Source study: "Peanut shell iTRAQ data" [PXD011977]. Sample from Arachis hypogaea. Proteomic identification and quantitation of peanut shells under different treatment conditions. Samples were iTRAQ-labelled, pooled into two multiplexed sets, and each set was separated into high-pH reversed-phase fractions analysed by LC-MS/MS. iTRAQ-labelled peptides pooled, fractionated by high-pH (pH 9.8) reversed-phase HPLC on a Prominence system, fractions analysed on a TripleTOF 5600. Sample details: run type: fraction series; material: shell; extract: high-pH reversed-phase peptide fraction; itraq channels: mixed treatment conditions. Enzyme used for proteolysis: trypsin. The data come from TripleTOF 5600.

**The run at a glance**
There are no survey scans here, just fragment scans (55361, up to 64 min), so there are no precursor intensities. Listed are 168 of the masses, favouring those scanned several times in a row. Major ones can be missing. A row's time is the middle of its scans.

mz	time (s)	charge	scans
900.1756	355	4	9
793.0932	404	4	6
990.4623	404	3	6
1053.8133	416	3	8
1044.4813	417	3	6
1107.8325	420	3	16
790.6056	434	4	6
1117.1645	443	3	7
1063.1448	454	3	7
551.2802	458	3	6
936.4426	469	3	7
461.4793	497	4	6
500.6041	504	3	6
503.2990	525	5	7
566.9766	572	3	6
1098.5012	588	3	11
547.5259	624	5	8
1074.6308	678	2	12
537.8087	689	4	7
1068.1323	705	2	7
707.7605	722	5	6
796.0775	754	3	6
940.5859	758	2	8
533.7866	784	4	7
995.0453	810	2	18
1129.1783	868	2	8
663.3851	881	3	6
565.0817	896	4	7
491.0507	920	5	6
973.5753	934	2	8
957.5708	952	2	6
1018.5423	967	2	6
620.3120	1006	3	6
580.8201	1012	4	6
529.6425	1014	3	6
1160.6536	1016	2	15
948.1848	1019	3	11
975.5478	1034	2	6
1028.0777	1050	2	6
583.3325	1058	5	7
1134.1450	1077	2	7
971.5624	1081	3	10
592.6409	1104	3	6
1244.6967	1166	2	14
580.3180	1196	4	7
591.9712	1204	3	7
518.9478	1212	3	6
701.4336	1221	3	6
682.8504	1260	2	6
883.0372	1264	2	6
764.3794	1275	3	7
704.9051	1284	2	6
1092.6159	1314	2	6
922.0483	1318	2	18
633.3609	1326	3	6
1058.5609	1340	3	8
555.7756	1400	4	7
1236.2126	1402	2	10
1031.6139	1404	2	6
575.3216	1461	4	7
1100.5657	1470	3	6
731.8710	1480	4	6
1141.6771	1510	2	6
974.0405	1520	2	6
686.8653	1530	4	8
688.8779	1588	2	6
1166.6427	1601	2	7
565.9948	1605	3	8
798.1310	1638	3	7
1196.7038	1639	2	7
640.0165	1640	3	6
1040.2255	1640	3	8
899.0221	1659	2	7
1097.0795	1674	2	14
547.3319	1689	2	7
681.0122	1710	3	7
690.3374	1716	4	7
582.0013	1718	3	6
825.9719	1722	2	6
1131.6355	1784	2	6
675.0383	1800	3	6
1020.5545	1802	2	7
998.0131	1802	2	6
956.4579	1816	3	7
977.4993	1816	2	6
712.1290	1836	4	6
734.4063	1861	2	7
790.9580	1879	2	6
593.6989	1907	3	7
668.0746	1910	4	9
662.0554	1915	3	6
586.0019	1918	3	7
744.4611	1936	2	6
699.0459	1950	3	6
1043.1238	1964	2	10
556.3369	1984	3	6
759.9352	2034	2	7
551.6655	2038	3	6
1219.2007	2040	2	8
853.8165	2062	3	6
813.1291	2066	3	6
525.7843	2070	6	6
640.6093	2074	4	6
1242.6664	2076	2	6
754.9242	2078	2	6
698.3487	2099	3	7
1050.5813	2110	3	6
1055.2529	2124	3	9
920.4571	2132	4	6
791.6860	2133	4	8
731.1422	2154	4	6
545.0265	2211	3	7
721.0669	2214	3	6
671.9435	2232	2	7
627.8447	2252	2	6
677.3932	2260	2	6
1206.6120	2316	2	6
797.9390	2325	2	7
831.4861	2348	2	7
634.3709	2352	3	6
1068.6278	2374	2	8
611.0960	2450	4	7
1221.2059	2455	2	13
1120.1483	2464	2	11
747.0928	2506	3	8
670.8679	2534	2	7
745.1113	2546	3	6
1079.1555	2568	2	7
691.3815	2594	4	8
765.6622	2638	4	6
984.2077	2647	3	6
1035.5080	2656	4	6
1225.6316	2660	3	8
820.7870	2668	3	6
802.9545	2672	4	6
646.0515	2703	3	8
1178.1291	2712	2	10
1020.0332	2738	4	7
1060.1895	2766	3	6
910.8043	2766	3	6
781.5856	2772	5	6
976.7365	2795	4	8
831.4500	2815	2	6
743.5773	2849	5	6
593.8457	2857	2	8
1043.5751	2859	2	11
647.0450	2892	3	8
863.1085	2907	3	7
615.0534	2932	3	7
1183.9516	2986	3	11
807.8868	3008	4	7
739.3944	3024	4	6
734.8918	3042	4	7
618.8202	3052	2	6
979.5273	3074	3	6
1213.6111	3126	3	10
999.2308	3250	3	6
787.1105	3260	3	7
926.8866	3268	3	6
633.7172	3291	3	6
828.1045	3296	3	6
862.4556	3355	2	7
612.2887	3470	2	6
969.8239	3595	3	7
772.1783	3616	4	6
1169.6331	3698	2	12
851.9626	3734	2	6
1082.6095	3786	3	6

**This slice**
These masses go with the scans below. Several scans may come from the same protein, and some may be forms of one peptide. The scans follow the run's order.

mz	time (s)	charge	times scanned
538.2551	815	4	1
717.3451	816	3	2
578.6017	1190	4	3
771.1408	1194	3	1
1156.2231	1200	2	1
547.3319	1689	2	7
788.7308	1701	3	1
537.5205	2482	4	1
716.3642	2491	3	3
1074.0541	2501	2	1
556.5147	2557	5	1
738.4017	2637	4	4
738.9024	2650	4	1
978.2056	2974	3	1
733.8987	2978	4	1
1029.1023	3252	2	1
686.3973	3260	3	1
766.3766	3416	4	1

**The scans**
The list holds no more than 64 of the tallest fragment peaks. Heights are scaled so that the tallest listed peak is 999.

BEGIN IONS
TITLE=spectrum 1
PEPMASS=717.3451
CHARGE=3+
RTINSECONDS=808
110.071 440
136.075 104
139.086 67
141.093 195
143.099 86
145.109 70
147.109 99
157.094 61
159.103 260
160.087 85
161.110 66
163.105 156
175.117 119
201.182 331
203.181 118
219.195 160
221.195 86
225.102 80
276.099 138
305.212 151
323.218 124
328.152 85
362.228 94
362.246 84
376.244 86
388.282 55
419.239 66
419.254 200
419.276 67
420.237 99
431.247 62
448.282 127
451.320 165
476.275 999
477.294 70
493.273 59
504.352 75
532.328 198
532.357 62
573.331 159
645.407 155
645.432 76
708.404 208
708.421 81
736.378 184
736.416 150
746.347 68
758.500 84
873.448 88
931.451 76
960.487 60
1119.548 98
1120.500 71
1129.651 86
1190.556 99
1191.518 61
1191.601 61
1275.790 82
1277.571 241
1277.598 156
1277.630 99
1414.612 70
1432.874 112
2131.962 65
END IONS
Ranked matches:
1) [iTRAQ8plex]-GNPYHSATSGEMYIYR (99%)
Assigned peaks:
| m/z | ion |
|---|---|
| 175.117 | y1 |
| 931.451 | y7 |
| 1190.556 | y10 |
| 1277.571 | y11 |
| 362.228 | b1 |
| 476.275 | b2 |
| 573.331 | b3 |
| 736.378 | b4 |
| 873.448 | b5 |
| 960.487 | b6 |
| 448.282 | a2 |
| 110.071 | imm. H |
| 136.075 | imm. Y |
| 305.212 | cleaved tag |

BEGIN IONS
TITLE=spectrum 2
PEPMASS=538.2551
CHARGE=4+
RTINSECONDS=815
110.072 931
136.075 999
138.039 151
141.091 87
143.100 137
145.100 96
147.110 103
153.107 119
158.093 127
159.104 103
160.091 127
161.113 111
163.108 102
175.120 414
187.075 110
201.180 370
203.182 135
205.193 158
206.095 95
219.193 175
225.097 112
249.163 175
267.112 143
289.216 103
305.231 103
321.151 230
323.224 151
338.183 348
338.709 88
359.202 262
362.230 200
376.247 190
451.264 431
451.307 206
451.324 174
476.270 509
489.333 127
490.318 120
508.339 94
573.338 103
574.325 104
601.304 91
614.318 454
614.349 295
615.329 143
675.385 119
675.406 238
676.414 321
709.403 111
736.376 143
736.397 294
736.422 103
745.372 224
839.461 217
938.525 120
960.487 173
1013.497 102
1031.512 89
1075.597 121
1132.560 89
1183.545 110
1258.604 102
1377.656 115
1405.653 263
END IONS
The same neutral mass as scan 1, in a different charge state and at about the same time. Shared peaks include that scan's b1, b2, b3, b6 and y1.
Ranked matches:
1) [iTRAQ8plex]-GNPYHSATSGEMYIYR (99%)
Assigned peaks:
| m/z | ion |
|---|---|
| 175.120 | y1 |
| 338.183 | y2 |
| 451.264 | y3 |
| 614.318 | y4 |
| 745.372 | y5 |
| 362.230 | b1 |
| 476.270 | b2 |
| 573.338 | b3 |
| 736.397 | b4 |
| 960.487 | b6 |
| 1031.512 | b7 |
| 1132.560 | b8 |
| 1405.653 | b11 |
| 158.093 | y1-NH3 |
| 321.151 | y2-NH3 |
| 1013.497 | b7-H2O |
| 601.304 | b9-H2O++ |
| 1258.604 | b10-H2O |
| 1377.656 | a11 |
| 225.097 | int(HS) |
| 110.072 | imm. H |
| 136.075 | imm. Y |

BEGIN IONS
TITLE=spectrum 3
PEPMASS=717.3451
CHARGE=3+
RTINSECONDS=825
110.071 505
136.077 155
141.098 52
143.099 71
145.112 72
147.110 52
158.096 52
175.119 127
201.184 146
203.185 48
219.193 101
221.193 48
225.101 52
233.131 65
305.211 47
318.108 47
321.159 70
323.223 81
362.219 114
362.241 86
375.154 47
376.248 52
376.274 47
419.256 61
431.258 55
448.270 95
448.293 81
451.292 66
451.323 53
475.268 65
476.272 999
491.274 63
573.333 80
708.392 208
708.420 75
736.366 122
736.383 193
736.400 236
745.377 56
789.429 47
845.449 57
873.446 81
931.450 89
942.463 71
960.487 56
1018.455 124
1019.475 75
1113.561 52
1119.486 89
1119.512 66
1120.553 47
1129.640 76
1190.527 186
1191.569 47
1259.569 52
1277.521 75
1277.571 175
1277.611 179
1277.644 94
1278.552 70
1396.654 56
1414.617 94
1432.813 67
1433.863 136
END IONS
The same precursor as scan 1 and at about the same time. The peaks in common include that scan's b2, b3, b5, b6, y1, y7 and y11.
Ranked matches:
1) [iTRAQ8plex]-GNPYHSATSGEMYIYR (99%)
Assigned peaks:
| m/z | ion |
|---|---|
| 175.119 | y1 |
| 745.377 | y5 |
| 931.450 | y7 |
| 1018.455 | y8 |
| 1119.512 | y9 |
| 1277.571 | y11 |
| 1414.617 | y12 |
| 362.241 | b1 |
| 476.272 | b2 |
| 573.333 | b3 |
| 736.400 | b4 |
| 873.446 | b5 |
| 960.487 | b6 |
| 321.159 | y2-NH3 |
| 1259.569 | y11-H2O |
| 1396.654 | y12-H2O |
| 942.463 | b6-H2O |
| 375.154 | int(TSGE) |
| 110.071 | imm. H |
| 136.077 | imm. Y |
| 305.211 | cleaved tag |

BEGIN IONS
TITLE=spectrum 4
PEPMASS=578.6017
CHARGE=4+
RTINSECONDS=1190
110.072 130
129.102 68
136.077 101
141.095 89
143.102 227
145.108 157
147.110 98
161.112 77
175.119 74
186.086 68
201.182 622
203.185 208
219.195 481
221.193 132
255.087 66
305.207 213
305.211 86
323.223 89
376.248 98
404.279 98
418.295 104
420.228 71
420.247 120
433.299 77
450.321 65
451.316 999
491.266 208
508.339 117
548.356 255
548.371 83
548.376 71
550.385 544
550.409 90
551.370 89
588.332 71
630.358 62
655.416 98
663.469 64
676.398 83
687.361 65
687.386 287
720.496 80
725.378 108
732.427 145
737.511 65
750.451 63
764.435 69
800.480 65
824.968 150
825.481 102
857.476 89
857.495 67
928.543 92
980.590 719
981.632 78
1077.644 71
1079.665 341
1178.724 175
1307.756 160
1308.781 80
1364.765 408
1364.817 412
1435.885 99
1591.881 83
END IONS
Ranked matches:
1) [iTRAQ8plex]-K[iTRAQ8plex]QDVVEGVQGIVK[iTRAQ8plex] (99%)
Assigned peaks:
| m/z | ion |
|---|---|
| 451.316 | y1 |
| 550.385 | y2 |
| 663.469 | y3 |
| 720.496 | y4 |
| 737.511 | b1 |
| 980.590 | b3 |
| 1079.665 | b4 |
| 1178.724 | b5 |
| 1307.756 | b6 |
| 1364.817 | b7 |
| 732.427 | b8++ |
| 824.968 | b10++ |
| 305.211 | cleaved tag |

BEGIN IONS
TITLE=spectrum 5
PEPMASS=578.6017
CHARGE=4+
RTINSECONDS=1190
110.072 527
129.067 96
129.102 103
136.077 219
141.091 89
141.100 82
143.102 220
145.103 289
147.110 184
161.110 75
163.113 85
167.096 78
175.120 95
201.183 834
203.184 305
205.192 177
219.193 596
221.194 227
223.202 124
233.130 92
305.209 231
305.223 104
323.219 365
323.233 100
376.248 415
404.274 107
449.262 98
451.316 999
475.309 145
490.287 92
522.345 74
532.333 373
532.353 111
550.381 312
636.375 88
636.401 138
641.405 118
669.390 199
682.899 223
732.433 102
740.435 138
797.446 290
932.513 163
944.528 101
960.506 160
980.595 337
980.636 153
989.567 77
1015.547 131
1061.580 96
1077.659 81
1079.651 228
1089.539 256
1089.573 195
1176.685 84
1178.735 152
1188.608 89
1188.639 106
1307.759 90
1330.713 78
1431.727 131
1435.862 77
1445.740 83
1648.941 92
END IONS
The same precursor as scan 4 and at about the same time. The peaks in common include that scan's b3, b4, b5, b6, b8++, y1 and y2.
Ranked matches:
1) [iTRAQ8plex]-K[iTRAQ8plex]QDVVEGVQGIVK[iTRAQ8plex] (99%)
Assigned peaks:
| m/z | ion |
|---|---|
| 451.316 | y1 |
| 550.381 | y2 |
| 980.595 | b3 |
| 1079.651 | b4 |
| 1178.735 | b5 |
| 1307.759 | b6 |
| 682.899 | b7++ |
| 732.433 | b8++ |
| 1648.941 | b10 |
| 305.209 | cleaved tag |

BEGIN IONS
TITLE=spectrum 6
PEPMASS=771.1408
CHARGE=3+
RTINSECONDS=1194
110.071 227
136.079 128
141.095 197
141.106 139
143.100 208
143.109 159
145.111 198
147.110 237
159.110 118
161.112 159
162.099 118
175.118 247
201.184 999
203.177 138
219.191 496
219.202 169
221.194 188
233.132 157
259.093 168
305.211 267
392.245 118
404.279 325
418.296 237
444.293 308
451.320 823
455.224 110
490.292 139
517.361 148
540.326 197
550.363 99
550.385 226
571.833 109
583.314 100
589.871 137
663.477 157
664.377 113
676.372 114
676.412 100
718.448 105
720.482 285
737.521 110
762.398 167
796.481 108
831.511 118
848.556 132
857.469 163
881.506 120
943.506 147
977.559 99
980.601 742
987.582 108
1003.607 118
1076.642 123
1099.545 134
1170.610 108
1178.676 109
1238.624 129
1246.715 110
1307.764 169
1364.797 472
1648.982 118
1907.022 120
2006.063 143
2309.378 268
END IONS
The same neutral mass as scan 4, in a different charge state and at about the same time. Recurring here: that scan's b1, b3, b6, b7, y1, y2, y3 and y4.
Ranked matches:
1) [iTRAQ8plex]-K[iTRAQ8plex]QDVVEGVQGIVK[iTRAQ8plex] (99%)
Assigned peaks:
| m/z | ion |
|---|---|
| 451.320 | y1 |
| 550.385 | y2 |
| 663.477 | y3 |
| 720.482 | y4 |
| 848.556 | y5 |
| 737.521 | b1 |
| 980.601 | b3 |
| 589.871 | b5++ |
| 1307.764 | b6 |
| 1364.797 | b7 |
| 796.481 | b9++ |
| 881.506 | b11++ |
| 831.511 | y5-NH3 |
| 305.211 | cleaved tag |

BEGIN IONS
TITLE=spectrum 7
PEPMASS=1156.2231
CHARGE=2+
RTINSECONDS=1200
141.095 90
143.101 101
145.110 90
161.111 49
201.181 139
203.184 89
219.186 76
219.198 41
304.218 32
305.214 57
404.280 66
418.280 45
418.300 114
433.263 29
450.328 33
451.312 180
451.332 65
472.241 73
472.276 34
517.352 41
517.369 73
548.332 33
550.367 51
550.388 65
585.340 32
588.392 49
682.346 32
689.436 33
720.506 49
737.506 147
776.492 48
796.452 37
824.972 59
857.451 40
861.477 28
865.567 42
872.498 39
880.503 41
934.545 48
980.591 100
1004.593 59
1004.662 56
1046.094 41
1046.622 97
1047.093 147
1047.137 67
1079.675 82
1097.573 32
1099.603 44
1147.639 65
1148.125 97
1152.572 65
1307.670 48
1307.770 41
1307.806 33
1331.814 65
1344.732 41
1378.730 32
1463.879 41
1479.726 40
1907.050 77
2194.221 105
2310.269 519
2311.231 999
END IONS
The same neutral mass as scan 6, at another charge and at about the same time. Recurring here: scan 6's b1, b3, b6, y1 and y2.
Ranked matches:
1) [iTRAQ8plex]-K[iTRAQ8plex]QDVVEGVQGIVK[iTRAQ8plex] (99%)
Assigned peaks:
| m/z | ion |
|---|---|
| 451.312 | y1 |
| 550.388 | y2 |
| 720.506 | y4 |
| 1331.814 | y10 |
| 737.506 | b1 |
| 865.567 | b2 |
| 980.591 | b3 |
| 1079.675 | b4 |
| 1307.770 | b6 |
| 1463.879 | b8 |
| 796.452 | b9++ |
| 824.972 | b10++ |
| 872.498 | b11-H2O++ |

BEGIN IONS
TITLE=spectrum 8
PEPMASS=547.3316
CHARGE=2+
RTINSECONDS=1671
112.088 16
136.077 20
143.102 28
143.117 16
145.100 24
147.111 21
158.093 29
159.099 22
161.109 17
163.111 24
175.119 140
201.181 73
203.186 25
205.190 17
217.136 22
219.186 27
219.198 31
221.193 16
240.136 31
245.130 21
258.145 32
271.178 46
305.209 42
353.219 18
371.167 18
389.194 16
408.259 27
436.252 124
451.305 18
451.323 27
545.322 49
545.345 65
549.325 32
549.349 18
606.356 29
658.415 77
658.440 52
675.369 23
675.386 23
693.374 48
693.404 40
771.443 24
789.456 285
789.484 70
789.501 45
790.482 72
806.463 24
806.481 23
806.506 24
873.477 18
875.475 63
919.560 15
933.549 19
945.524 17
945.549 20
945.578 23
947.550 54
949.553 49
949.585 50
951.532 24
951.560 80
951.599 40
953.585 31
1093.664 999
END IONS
Ranked matches:
1) [iTRAQ8plex]-MLGSLIR (90%)
Assigned peaks:
| m/z | ion |
|---|---|
| 175.119 | y1 |
| 545.345 | y5 |
| 658.415 | y6 |
| 436.252 | b1 |
| 606.356 | b3 |
| 693.404 | b4 |
| 806.481 | b5 |
| 919.560 | b6 |
| 158.093 | y1-NH3 |
| 271.178 | y2-NH3 |
| 675.386 | b4-H2O |
| 408.259 | a1 |
| 112.088 | imm. R-NH3 |

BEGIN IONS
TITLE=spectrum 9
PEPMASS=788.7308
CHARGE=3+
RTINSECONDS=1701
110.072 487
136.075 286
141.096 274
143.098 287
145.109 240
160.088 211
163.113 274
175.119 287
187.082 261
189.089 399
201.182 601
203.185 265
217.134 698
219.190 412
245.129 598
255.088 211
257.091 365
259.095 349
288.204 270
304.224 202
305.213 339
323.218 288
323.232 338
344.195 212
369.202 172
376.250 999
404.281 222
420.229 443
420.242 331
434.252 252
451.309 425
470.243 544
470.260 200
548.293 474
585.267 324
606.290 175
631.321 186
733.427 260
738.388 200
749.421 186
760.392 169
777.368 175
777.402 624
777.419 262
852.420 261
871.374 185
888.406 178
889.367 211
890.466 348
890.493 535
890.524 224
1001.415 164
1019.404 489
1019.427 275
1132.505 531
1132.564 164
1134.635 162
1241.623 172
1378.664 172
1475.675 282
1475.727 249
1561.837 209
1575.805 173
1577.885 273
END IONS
Ranked matches:
1) [iTRAQ8plex]-NQTQIPFVIMTSDDTHGR (99%)
Assigned peaks:
| m/z | ion |
|---|---|
| 175.119 | y1 |
| 369.202 | y3 |
| 470.243 | y4 |
| 585.267 | y5 |
| 1019.427 | y9 |
| 1132.505 | y10 |
| 1378.664 | y12 |
| 1475.675 | y13 |
| 1577.885 | b11 |
| 1001.415 | y9-H2O |
| 110.072 | imm. H |
| 305.213 | cleaved tag |

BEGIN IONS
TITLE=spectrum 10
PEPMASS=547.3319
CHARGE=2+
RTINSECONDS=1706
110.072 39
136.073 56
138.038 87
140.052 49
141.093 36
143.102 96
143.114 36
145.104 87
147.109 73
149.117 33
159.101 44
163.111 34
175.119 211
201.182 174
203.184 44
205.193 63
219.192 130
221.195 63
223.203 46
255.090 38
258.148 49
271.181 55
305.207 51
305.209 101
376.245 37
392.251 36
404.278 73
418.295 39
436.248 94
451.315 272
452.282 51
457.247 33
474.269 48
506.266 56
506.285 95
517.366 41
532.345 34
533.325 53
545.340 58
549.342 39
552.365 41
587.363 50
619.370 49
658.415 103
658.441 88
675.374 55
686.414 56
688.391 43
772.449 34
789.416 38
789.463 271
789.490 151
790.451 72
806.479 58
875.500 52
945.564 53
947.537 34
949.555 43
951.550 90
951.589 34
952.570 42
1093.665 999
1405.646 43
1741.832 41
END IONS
Ranked matches:
1) [iTRAQ8plex]-MLGSLIR (50%)
2) [iTRAQ8plex]-MIVGTLR (5%)
The fragments do not clearly separate these candidates.
Assigned peaks for the leading candidate:
| m/z | ion |
|---|---|
| 175.119 | y1 |
| 545.340 | y5 |
| 658.415 | y6 |
| 436.248 | b1 |
| 549.342 | b2 |
| 806.479 | b5 |
| 271.181 | y2-NH3 |
| 675.374 | b4-H2O |
| 1093.665 | precursor |

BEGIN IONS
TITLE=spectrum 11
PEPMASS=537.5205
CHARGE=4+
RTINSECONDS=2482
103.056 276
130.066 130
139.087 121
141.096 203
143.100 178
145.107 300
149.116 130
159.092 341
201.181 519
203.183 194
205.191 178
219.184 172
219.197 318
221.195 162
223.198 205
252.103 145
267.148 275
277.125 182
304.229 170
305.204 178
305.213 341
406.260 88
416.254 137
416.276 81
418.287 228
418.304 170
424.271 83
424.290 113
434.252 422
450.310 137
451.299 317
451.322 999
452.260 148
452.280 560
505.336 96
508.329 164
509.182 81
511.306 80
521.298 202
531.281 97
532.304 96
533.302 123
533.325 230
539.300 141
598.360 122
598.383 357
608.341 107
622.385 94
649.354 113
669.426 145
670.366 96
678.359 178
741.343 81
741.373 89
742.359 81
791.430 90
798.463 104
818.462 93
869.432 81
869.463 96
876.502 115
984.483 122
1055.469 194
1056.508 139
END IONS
Ranked matches:
1) [iTRAQ8plex]-FSSDENAFFEAFK[iTRAQ8plex] (99%)
Assigned peaks:
| m/z | ion |
|---|---|
| 451.322 | y1 |
| 598.383 | y2 |
| 669.426 | y3 |
| 798.463 | y4 |
| 452.280 | b1 |
| 741.373 | b4 |
| 521.298 | b2-H2O |
| 608.341 | b3-H2O |
| 424.290 | a1 |
| 598.360 | a3 |
| 305.213 | cleaved tag |

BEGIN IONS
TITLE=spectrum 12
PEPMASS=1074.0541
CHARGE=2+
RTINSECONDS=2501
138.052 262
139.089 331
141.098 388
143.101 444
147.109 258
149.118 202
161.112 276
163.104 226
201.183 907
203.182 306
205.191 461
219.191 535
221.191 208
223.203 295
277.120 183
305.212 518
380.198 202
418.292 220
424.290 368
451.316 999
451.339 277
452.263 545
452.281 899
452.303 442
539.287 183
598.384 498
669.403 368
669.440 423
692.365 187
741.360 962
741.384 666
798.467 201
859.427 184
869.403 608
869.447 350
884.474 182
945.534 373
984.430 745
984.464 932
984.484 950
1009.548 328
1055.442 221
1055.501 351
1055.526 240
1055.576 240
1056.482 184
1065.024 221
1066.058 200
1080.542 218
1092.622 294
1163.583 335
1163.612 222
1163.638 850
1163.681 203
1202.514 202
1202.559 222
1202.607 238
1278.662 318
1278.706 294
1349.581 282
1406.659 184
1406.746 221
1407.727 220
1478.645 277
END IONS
The same neutral mass as scan 11, in a different charge state and at about the same time. Recurring here: scan 11's b1, b4, y1, y2 and y4.
Ranked matches:
1) [iTRAQ8plex]-FSSDENAFFEAFK[iTRAQ8plex] (99%)
Assigned peaks:
| m/z | ion |
|---|---|
| 451.316 | y1 |
| 598.384 | y2 |
| 798.467 | y4 |
| 945.534 | y5 |
| 1092.622 | y6 |
| 1163.638 | y7 |
| 1406.746 | y9 |
| 452.281 | b1 |
| 741.384 | b4 |
| 984.464 | b6 |
| 1055.501 | b7 |
| 1202.559 | b8 |
| 1478.645 | b10 |
| 424.290 | a1 |
| 1065.024 | precursor-H2O++ |
| 305.212 | cleaved tag |

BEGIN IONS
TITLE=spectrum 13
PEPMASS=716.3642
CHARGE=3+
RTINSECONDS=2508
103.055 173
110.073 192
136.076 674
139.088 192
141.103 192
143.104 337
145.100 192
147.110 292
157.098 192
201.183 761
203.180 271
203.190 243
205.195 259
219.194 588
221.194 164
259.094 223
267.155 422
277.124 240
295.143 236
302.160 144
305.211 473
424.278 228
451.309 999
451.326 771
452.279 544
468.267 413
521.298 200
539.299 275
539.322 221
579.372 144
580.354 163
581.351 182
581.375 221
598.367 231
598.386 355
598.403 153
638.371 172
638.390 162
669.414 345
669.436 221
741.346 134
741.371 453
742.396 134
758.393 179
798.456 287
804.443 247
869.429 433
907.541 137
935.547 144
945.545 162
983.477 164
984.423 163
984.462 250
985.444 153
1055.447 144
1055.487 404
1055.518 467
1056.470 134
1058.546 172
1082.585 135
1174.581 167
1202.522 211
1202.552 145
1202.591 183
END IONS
The same neutral mass as scan 11, at another charge and at about the same time. Shared peaks include that scan's b1, b4, y1, y2, y3 and y4.
Ranked matches:
1) [iTRAQ8plex]-FSSDENAFFEAFK[iTRAQ8plex] (99%)
Assigned peaks:
| m/z | ion |
|---|---|
| 451.326 | y1 |
| 598.386 | y2 |
| 669.414 | y3 |
| 798.456 | y4 |
| 945.545 | y5 |
| 452.279 | b1 |
| 539.322 | b2 |
| 741.371 | b4 |
| 984.462 | b6 |
| 1055.487 | b7 |
| 1202.552 | b8 |
| 581.351 | y2-NH3 |
| 521.298 | b2-H2O |
| 424.278 | a1 |
| 305.211 | cleaved tag |

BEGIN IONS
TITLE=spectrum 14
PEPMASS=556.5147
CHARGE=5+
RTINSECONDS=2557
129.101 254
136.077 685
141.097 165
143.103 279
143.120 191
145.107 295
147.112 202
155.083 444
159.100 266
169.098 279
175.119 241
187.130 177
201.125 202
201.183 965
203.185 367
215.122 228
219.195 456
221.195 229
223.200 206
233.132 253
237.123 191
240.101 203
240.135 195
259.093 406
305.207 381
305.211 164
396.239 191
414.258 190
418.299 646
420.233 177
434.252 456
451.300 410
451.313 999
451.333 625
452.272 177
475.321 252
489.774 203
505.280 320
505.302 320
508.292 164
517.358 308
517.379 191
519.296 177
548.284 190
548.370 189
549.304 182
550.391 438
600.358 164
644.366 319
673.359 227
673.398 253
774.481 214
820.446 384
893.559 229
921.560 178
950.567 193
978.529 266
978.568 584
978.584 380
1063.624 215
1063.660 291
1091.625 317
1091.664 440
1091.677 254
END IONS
Ranked matches:
1) [iTRAQ8plex]-RAELFGIPGVTYSFTQGVVK[iTRAQ8plex] as its M+1 isotope (50%)
2) [iTRAQ8plex]-RAELFGIPGVTYSFTQ[Deamidated]GVVK[iTRAQ8plex] (15%)
A deamidated peptide is hard to tell from a heavier isotope of the unmodified one.
Assigned peaks for the leading candidate:
| m/z | ion |
|---|---|
| 451.313 | y1 |
| 550.391 | y2 |
| 774.481 | b4 |
| 921.560 | b5 |
| 978.568 | b6 |
| 1091.664 | b7 |
| 644.366 | b3-NH3 |
| 452.272 | b5-H2O++ |
| 893.559 | a5 |
| 1063.660 | a7 |
| 136.077 | imm. Y |

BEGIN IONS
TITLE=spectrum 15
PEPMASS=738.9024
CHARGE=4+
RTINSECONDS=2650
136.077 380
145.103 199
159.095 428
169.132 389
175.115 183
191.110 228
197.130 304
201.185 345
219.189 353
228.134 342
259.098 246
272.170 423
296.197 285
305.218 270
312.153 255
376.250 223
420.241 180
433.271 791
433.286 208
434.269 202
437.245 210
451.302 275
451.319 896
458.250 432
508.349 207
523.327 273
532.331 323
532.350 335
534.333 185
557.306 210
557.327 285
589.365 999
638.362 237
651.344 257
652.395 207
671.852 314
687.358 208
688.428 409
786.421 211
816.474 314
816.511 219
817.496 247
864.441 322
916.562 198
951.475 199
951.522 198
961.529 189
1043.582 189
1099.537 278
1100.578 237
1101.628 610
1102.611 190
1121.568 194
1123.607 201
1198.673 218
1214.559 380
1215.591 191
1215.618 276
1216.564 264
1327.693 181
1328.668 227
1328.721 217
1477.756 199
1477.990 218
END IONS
Ranked matches:
1) [iTRAQ8plex]-QVGVQVADPVVQVLN[Deamidated]GQEVEVWPR as its M+2 isotope (85%)
Assigned peaks:
| m/z | ion |
|---|---|
| 272.170 | y2 |
| 458.250 | y3 |
| 557.327 | y4 |
| 1099.537 | y9 |
| 1214.559 | y10 |
| 433.271 | b1 |
| 532.331 | b2 |
| 589.365 | b3 |
| 688.428 | b4 |
| 816.474 | b5 |
| 1101.628 | b8 |
| 1198.673 | b9 |
| 296.197 | int(PVV) |
| 312.153 | int(DPV) |
| 523.327 | int(PVVQV) |

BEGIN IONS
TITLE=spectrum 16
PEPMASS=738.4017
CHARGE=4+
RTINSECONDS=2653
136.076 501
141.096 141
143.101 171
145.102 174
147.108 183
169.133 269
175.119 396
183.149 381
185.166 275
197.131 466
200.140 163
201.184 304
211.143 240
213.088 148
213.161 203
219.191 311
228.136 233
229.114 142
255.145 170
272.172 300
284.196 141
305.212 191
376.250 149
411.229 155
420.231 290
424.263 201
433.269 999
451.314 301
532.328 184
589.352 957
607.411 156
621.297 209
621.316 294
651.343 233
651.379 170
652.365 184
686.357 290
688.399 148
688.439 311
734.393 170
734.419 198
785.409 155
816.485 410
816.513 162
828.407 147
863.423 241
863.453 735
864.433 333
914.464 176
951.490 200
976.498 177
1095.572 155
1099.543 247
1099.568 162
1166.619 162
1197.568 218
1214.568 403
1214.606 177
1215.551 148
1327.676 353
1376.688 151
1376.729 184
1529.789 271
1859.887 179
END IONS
Ranked matches:
1) [iTRAQ8plex]-QVGVQVADPVVQVLN[Deamidated]GQEVEVWPR (90%)
Assigned peaks:
| m/z | ion |
|---|---|
| 175.119 | y1 |
| 272.172 | y2 |
| 686.357 | y5 |
| 914.464 | y7 |
| 1099.543 | y9 |
| 1214.568 | y10 |
| 1327.676 | y11 |
| 433.269 | b1 |
| 589.352 | b3 |
| 688.439 | b4 |
| 816.485 | b5 |
| 255.145 | y2-NH3 |
| 1197.568 | y10-NH3 |
| 305.212 | cleaved tag |

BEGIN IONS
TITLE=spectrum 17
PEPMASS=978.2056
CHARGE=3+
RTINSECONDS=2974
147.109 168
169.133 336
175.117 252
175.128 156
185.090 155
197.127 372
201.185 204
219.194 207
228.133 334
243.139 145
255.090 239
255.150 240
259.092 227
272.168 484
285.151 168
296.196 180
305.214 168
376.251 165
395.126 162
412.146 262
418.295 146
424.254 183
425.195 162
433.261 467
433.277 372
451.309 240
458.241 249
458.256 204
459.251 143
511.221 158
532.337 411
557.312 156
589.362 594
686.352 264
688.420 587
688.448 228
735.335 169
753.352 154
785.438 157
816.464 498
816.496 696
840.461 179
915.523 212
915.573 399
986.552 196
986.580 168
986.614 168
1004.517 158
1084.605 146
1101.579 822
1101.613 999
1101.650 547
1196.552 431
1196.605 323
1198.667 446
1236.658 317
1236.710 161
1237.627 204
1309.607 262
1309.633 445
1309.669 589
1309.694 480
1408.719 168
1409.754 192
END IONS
Ranked matches:
1) [iTRAQ8plex]-QVGVQVADPVVQVLN[Ammonia-loss]GQEVEVWPR (45%)
2) [iTRAQ8plex]-QVGVQVADPVVQVLNGQ[Ammonia-loss]EVEVWPR (30%)
Positional isomers that this scan does not fully resolve.
Assigned peaks for the leading candidate:
| m/z | ion |
|---|---|
| 175.117 | y1 |
| 272.168 | y2 |
| 458.256 | y3 |
| 557.312 | y4 |
| 686.352 | y5 |
| 785.438 | y6 |
| 1196.552 | y10 |
| 1309.669 | y11 |
| 1408.719 | y12 |
| 433.277 | b1 |
| 532.337 | b2 |
| 589.362 | b3 |
| 688.420 | b4 |
| 816.496 | b5 |
| 915.573 | b6 |
| 986.580 | b7 |
| 1101.613 | b8 |
| 1198.667 | b9 |
| 1084.605 | b8-NH3 |
| 296.196 | int(PVV) |
| 412.146 | int(N[Ammonia-loss]GQE) |
| 424.254 | int(PVVQ) |

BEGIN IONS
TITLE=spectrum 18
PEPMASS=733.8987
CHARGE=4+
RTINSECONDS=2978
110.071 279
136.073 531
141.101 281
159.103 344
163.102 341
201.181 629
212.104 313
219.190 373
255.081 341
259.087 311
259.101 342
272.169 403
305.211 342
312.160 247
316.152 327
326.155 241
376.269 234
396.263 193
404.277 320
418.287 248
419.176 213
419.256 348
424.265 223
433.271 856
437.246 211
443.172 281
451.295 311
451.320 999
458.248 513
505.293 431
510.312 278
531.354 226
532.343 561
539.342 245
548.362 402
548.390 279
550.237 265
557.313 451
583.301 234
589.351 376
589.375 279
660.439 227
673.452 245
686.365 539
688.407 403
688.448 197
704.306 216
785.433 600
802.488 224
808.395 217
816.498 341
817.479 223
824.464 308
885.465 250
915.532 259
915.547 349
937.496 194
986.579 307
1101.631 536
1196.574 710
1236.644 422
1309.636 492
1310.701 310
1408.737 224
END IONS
Ranked matches:
1) [iTRAQ8plex]-QVGVQVADPVVQVLN[Ammonia-loss]GQEVEVWPR (45%)
2) [iTRAQ8plex]-QVGVQVADPVVQVLNGQ[Ammonia-loss]EVEVWPR (30%)
Positional isomers that this scan does not fully resolve.
Assigned peaks for the leading candidate:
| m/z | ion |
|---|---|
| 272.169 | y2 |
| 458.248 | y3 |
| 557.313 | y4 |
| 686.365 | y5 |
| 785.433 | y6 |
| 1196.574 | y10 |
| 1309.636 | y11 |
| 1408.737 | y12 |
| 433.271 | b1 |
| 532.343 | b2 |
| 589.351 | b3 |
| 816.498 | b5 |
| 915.547 | b6 |
| 986.579 | b7 |
| 1101.631 | b8 |
| 305.211 | cleaved tag |

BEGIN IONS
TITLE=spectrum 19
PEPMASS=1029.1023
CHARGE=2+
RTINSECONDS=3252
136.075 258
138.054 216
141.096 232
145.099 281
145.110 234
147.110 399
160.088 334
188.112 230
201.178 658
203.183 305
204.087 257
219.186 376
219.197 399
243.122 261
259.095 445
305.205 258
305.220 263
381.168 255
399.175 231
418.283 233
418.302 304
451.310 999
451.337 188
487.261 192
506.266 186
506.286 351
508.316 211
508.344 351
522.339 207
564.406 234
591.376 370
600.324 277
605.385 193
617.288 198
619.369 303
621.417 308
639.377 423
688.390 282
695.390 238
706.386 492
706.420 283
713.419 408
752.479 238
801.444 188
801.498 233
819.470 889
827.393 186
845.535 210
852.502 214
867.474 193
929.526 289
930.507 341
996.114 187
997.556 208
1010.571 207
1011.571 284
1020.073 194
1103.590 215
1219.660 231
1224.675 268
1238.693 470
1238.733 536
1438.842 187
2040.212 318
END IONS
Ranked matches:
1) [iTRAQ8plex]-SNLSLPLFELMGK[iTRAQ8plex] (99%)
Assigned peaks:
| m/z | ion |
|---|---|
| 451.310 | y1 |
| 508.344 | y2 |
| 639.377 | y3 |
| 752.479 | y4 |
| 1238.693 | y8 |
| 1438.842 | y10 |
| 506.286 | b2 |
| 619.369 | b3 |
| 1010.571 | y6-H2O |
| 688.390 | b4-H2O |
| 591.376 | a3 |

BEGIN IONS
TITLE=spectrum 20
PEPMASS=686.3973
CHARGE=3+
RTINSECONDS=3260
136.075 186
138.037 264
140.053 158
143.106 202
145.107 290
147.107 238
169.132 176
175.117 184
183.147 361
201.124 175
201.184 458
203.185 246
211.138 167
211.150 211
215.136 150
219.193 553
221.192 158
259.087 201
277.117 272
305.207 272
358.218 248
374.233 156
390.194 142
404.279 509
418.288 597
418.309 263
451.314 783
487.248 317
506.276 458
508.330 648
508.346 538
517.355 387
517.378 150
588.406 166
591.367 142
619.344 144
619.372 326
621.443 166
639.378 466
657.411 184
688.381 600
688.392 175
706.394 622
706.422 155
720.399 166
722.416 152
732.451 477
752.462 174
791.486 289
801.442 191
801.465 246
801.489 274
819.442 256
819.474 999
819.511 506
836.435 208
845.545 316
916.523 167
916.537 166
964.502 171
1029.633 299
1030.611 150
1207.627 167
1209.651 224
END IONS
The same neutral mass as scan 19, at another charge and at about the same time. The peaks in common include scan 19's b3, y1, y2, y3 and y4.
Ranked matches:
1) [iTRAQ8plex]-SNLSLPLFELMGK[iTRAQ8plex] (99%)
Assigned peaks:
| m/z | ion |
|---|---|
| 451.314 | y1 |
| 508.346 | y2 |
| 639.378 | y3 |
| 752.462 | y4 |
| 619.372 | b3 |
| 706.394 | b4 |
| 819.474 | b5 |
| 916.537 | b6 |
| 1029.633 | b7 |
| 506.276 | y6-NH3++ |
| 688.392 | b4-H2O |
| 801.489 | b5-H2O |
| 591.367 | a3 |
| 791.486 | a5 |

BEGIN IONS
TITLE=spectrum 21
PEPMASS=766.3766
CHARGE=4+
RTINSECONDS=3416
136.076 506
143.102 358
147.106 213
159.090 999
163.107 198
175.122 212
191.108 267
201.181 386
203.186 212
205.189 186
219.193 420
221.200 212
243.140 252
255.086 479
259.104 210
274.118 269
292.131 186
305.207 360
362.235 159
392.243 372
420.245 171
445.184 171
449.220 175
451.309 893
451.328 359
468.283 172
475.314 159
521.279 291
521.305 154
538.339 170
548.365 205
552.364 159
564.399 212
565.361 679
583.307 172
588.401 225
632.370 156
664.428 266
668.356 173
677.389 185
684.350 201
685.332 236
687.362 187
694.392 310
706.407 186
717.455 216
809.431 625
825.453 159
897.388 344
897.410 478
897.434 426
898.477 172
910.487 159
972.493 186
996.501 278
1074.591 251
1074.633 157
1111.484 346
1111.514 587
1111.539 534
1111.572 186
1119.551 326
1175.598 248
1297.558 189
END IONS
Ranked matches:
1) [iTRAQ8plex]-SEFNDVDWLESGFLFYDENK[iTRAQ8plex] (99%)
Assigned peaks:
| m/z | ion |
|---|---|
| 451.309 | y1 |
| 565.361 | y2 |
| 694.392 | y3 |
| 809.431 | y4 |
| 972.493 | y5 |
| 1119.551 | y6 |
| 392.243 | b1 |
| 521.279 | b2 |
| 668.356 | b3 |
| 897.434 | b5 |
| 996.501 | b6 |
| 1111.514 | b7 |
| 677.389 | y3-NH3 |
| 136.076 | imm. Y |
| 159.090 | imm. W |

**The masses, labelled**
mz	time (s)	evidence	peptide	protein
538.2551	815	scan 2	[iTRAQ8plex]-GNPYHSATSGEMYIYR	a variant or close relative of UTP-monosaccharide-1-phosphate uridylyltransferase (A0A445BST8)
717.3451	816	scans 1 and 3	[iTRAQ8plex]-GNPYHSATSGEMYIYR	a variant or close relative of UTP-monosaccharide-1-phosphate uridylyltransferase (A0A445BST8)
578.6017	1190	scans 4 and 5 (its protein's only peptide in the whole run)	[iTRAQ8plex]-K[iTRAQ8plex]QDVVEGVQGIVK[iTRAQ8plex]	Uncharacterized protein (A0A444YJA2) (rests on one peptide)
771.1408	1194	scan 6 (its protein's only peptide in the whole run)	[iTRAQ8plex]-K[iTRAQ8plex]QDVVEGVQGIVK[iTRAQ8plex]	Uncharacterized protein (A0A444YJA2) (rests on one peptide)
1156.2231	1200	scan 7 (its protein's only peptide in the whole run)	[iTRAQ8plex]-K[iTRAQ8plex]QDVVEGVQGIVK[iTRAQ8plex]	Uncharacterized protein (A0A444YJA2) (rests on one peptide)
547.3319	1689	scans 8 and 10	[iTRAQ8plex]-MLGSLIR	Peroxidase (A0A445DIR8)
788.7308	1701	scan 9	[iTRAQ8plex]-NQTQIPFVIMTSDDTHGR	UTP-monosaccharide-1-phosphate uridylyltransferase (A0A445BST8)
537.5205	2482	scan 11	[iTRAQ8plex]-FSSDENAFFEAFK[iTRAQ8plex]	Peroxidase (A0A445DIR8)
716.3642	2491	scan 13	[iTRAQ8plex]-FSSDENAFFEAFK[iTRAQ8plex]	Peroxidase (A0A445DIR8)
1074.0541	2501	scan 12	[iTRAQ8plex]-FSSDENAFFEAFK[iTRAQ8plex]	Peroxidase (A0A445DIR8)
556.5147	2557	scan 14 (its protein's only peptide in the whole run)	[iTRAQ8plex]-RAELFGIPGVTYSFTQGVVK[iTRAQ8plex] as its M+1 isotope (uncertain)	NEDD8-activating enzyme E1 catalytic subunit (A0A444ZCH9), if the peptide is right (rests on one peptide)
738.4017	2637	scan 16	[iTRAQ8plex]-QVGVQVADPVVQVLN[Deamidated]GQEVEVWPR	UTP-monosaccharide-1-phosphate uridylyltransferase (A0A445BST8)
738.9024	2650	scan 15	[iTRAQ8plex]-QVGVQVADPVVQVLN[Deamidated]GQEVEVWPR as its M+2 isotope	UTP-monosaccharide-1-phosphate uridylyltransferase (A0A445BST8)
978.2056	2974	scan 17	[iTRAQ8plex]-QVGVQVADPVVQVLN[Ammonia-loss]GQEVEVWPR (only a guess)	UTP-monosaccharide-1-phosphate uridylyltransferase (A0A445BST8), if the peptide is right
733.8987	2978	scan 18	[iTRAQ8plex]-QVGVQVADPVVQVLN[Ammonia-loss]GQEVEVWPR (only a guess)	UTP-monosaccharide-1-phosphate uridylyltransferase (A0A445BST8), if the peptide is right
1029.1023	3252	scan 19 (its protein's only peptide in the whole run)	[iTRAQ8plex]-SNLSLPLFELMGK[iTRAQ8plex]	NEDD8-activating enzyme E1 catalytic subunit (A0A444ZCH9) (rests on one peptide)
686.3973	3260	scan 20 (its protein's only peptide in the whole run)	[iTRAQ8plex]-SNLSLPLFELMGK[iTRAQ8plex]	NEDD8-activating enzyme E1 catalytic subunit (A0A444ZCH9) (rests on one peptide)
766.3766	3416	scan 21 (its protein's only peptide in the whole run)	[iTRAQ8plex]-SEFNDVDWLESGFLFYDENK[iTRAQ8plex]	Tyrosinase copper-binding domain-containing protein (A0A444WYG1) (rests on one peptide)

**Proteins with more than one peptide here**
- Scans 1, 2, 3, 9, 15 and 16: 3 peptides of UTP-monosaccharide-1-phosphate uridylyltransferase (Ahy_A08g038181, A0A445BST8) or of its close relatives. Scans 17 and 18 may belong here too.
- Scans 8, 11, 12 and 13: 2 peptides of Peroxidase (Ahy_A04g020871, A0A445DIR8). These scans cover residues 66-72 and 298-310 of its 358 residues. Scan 10 may belong here too.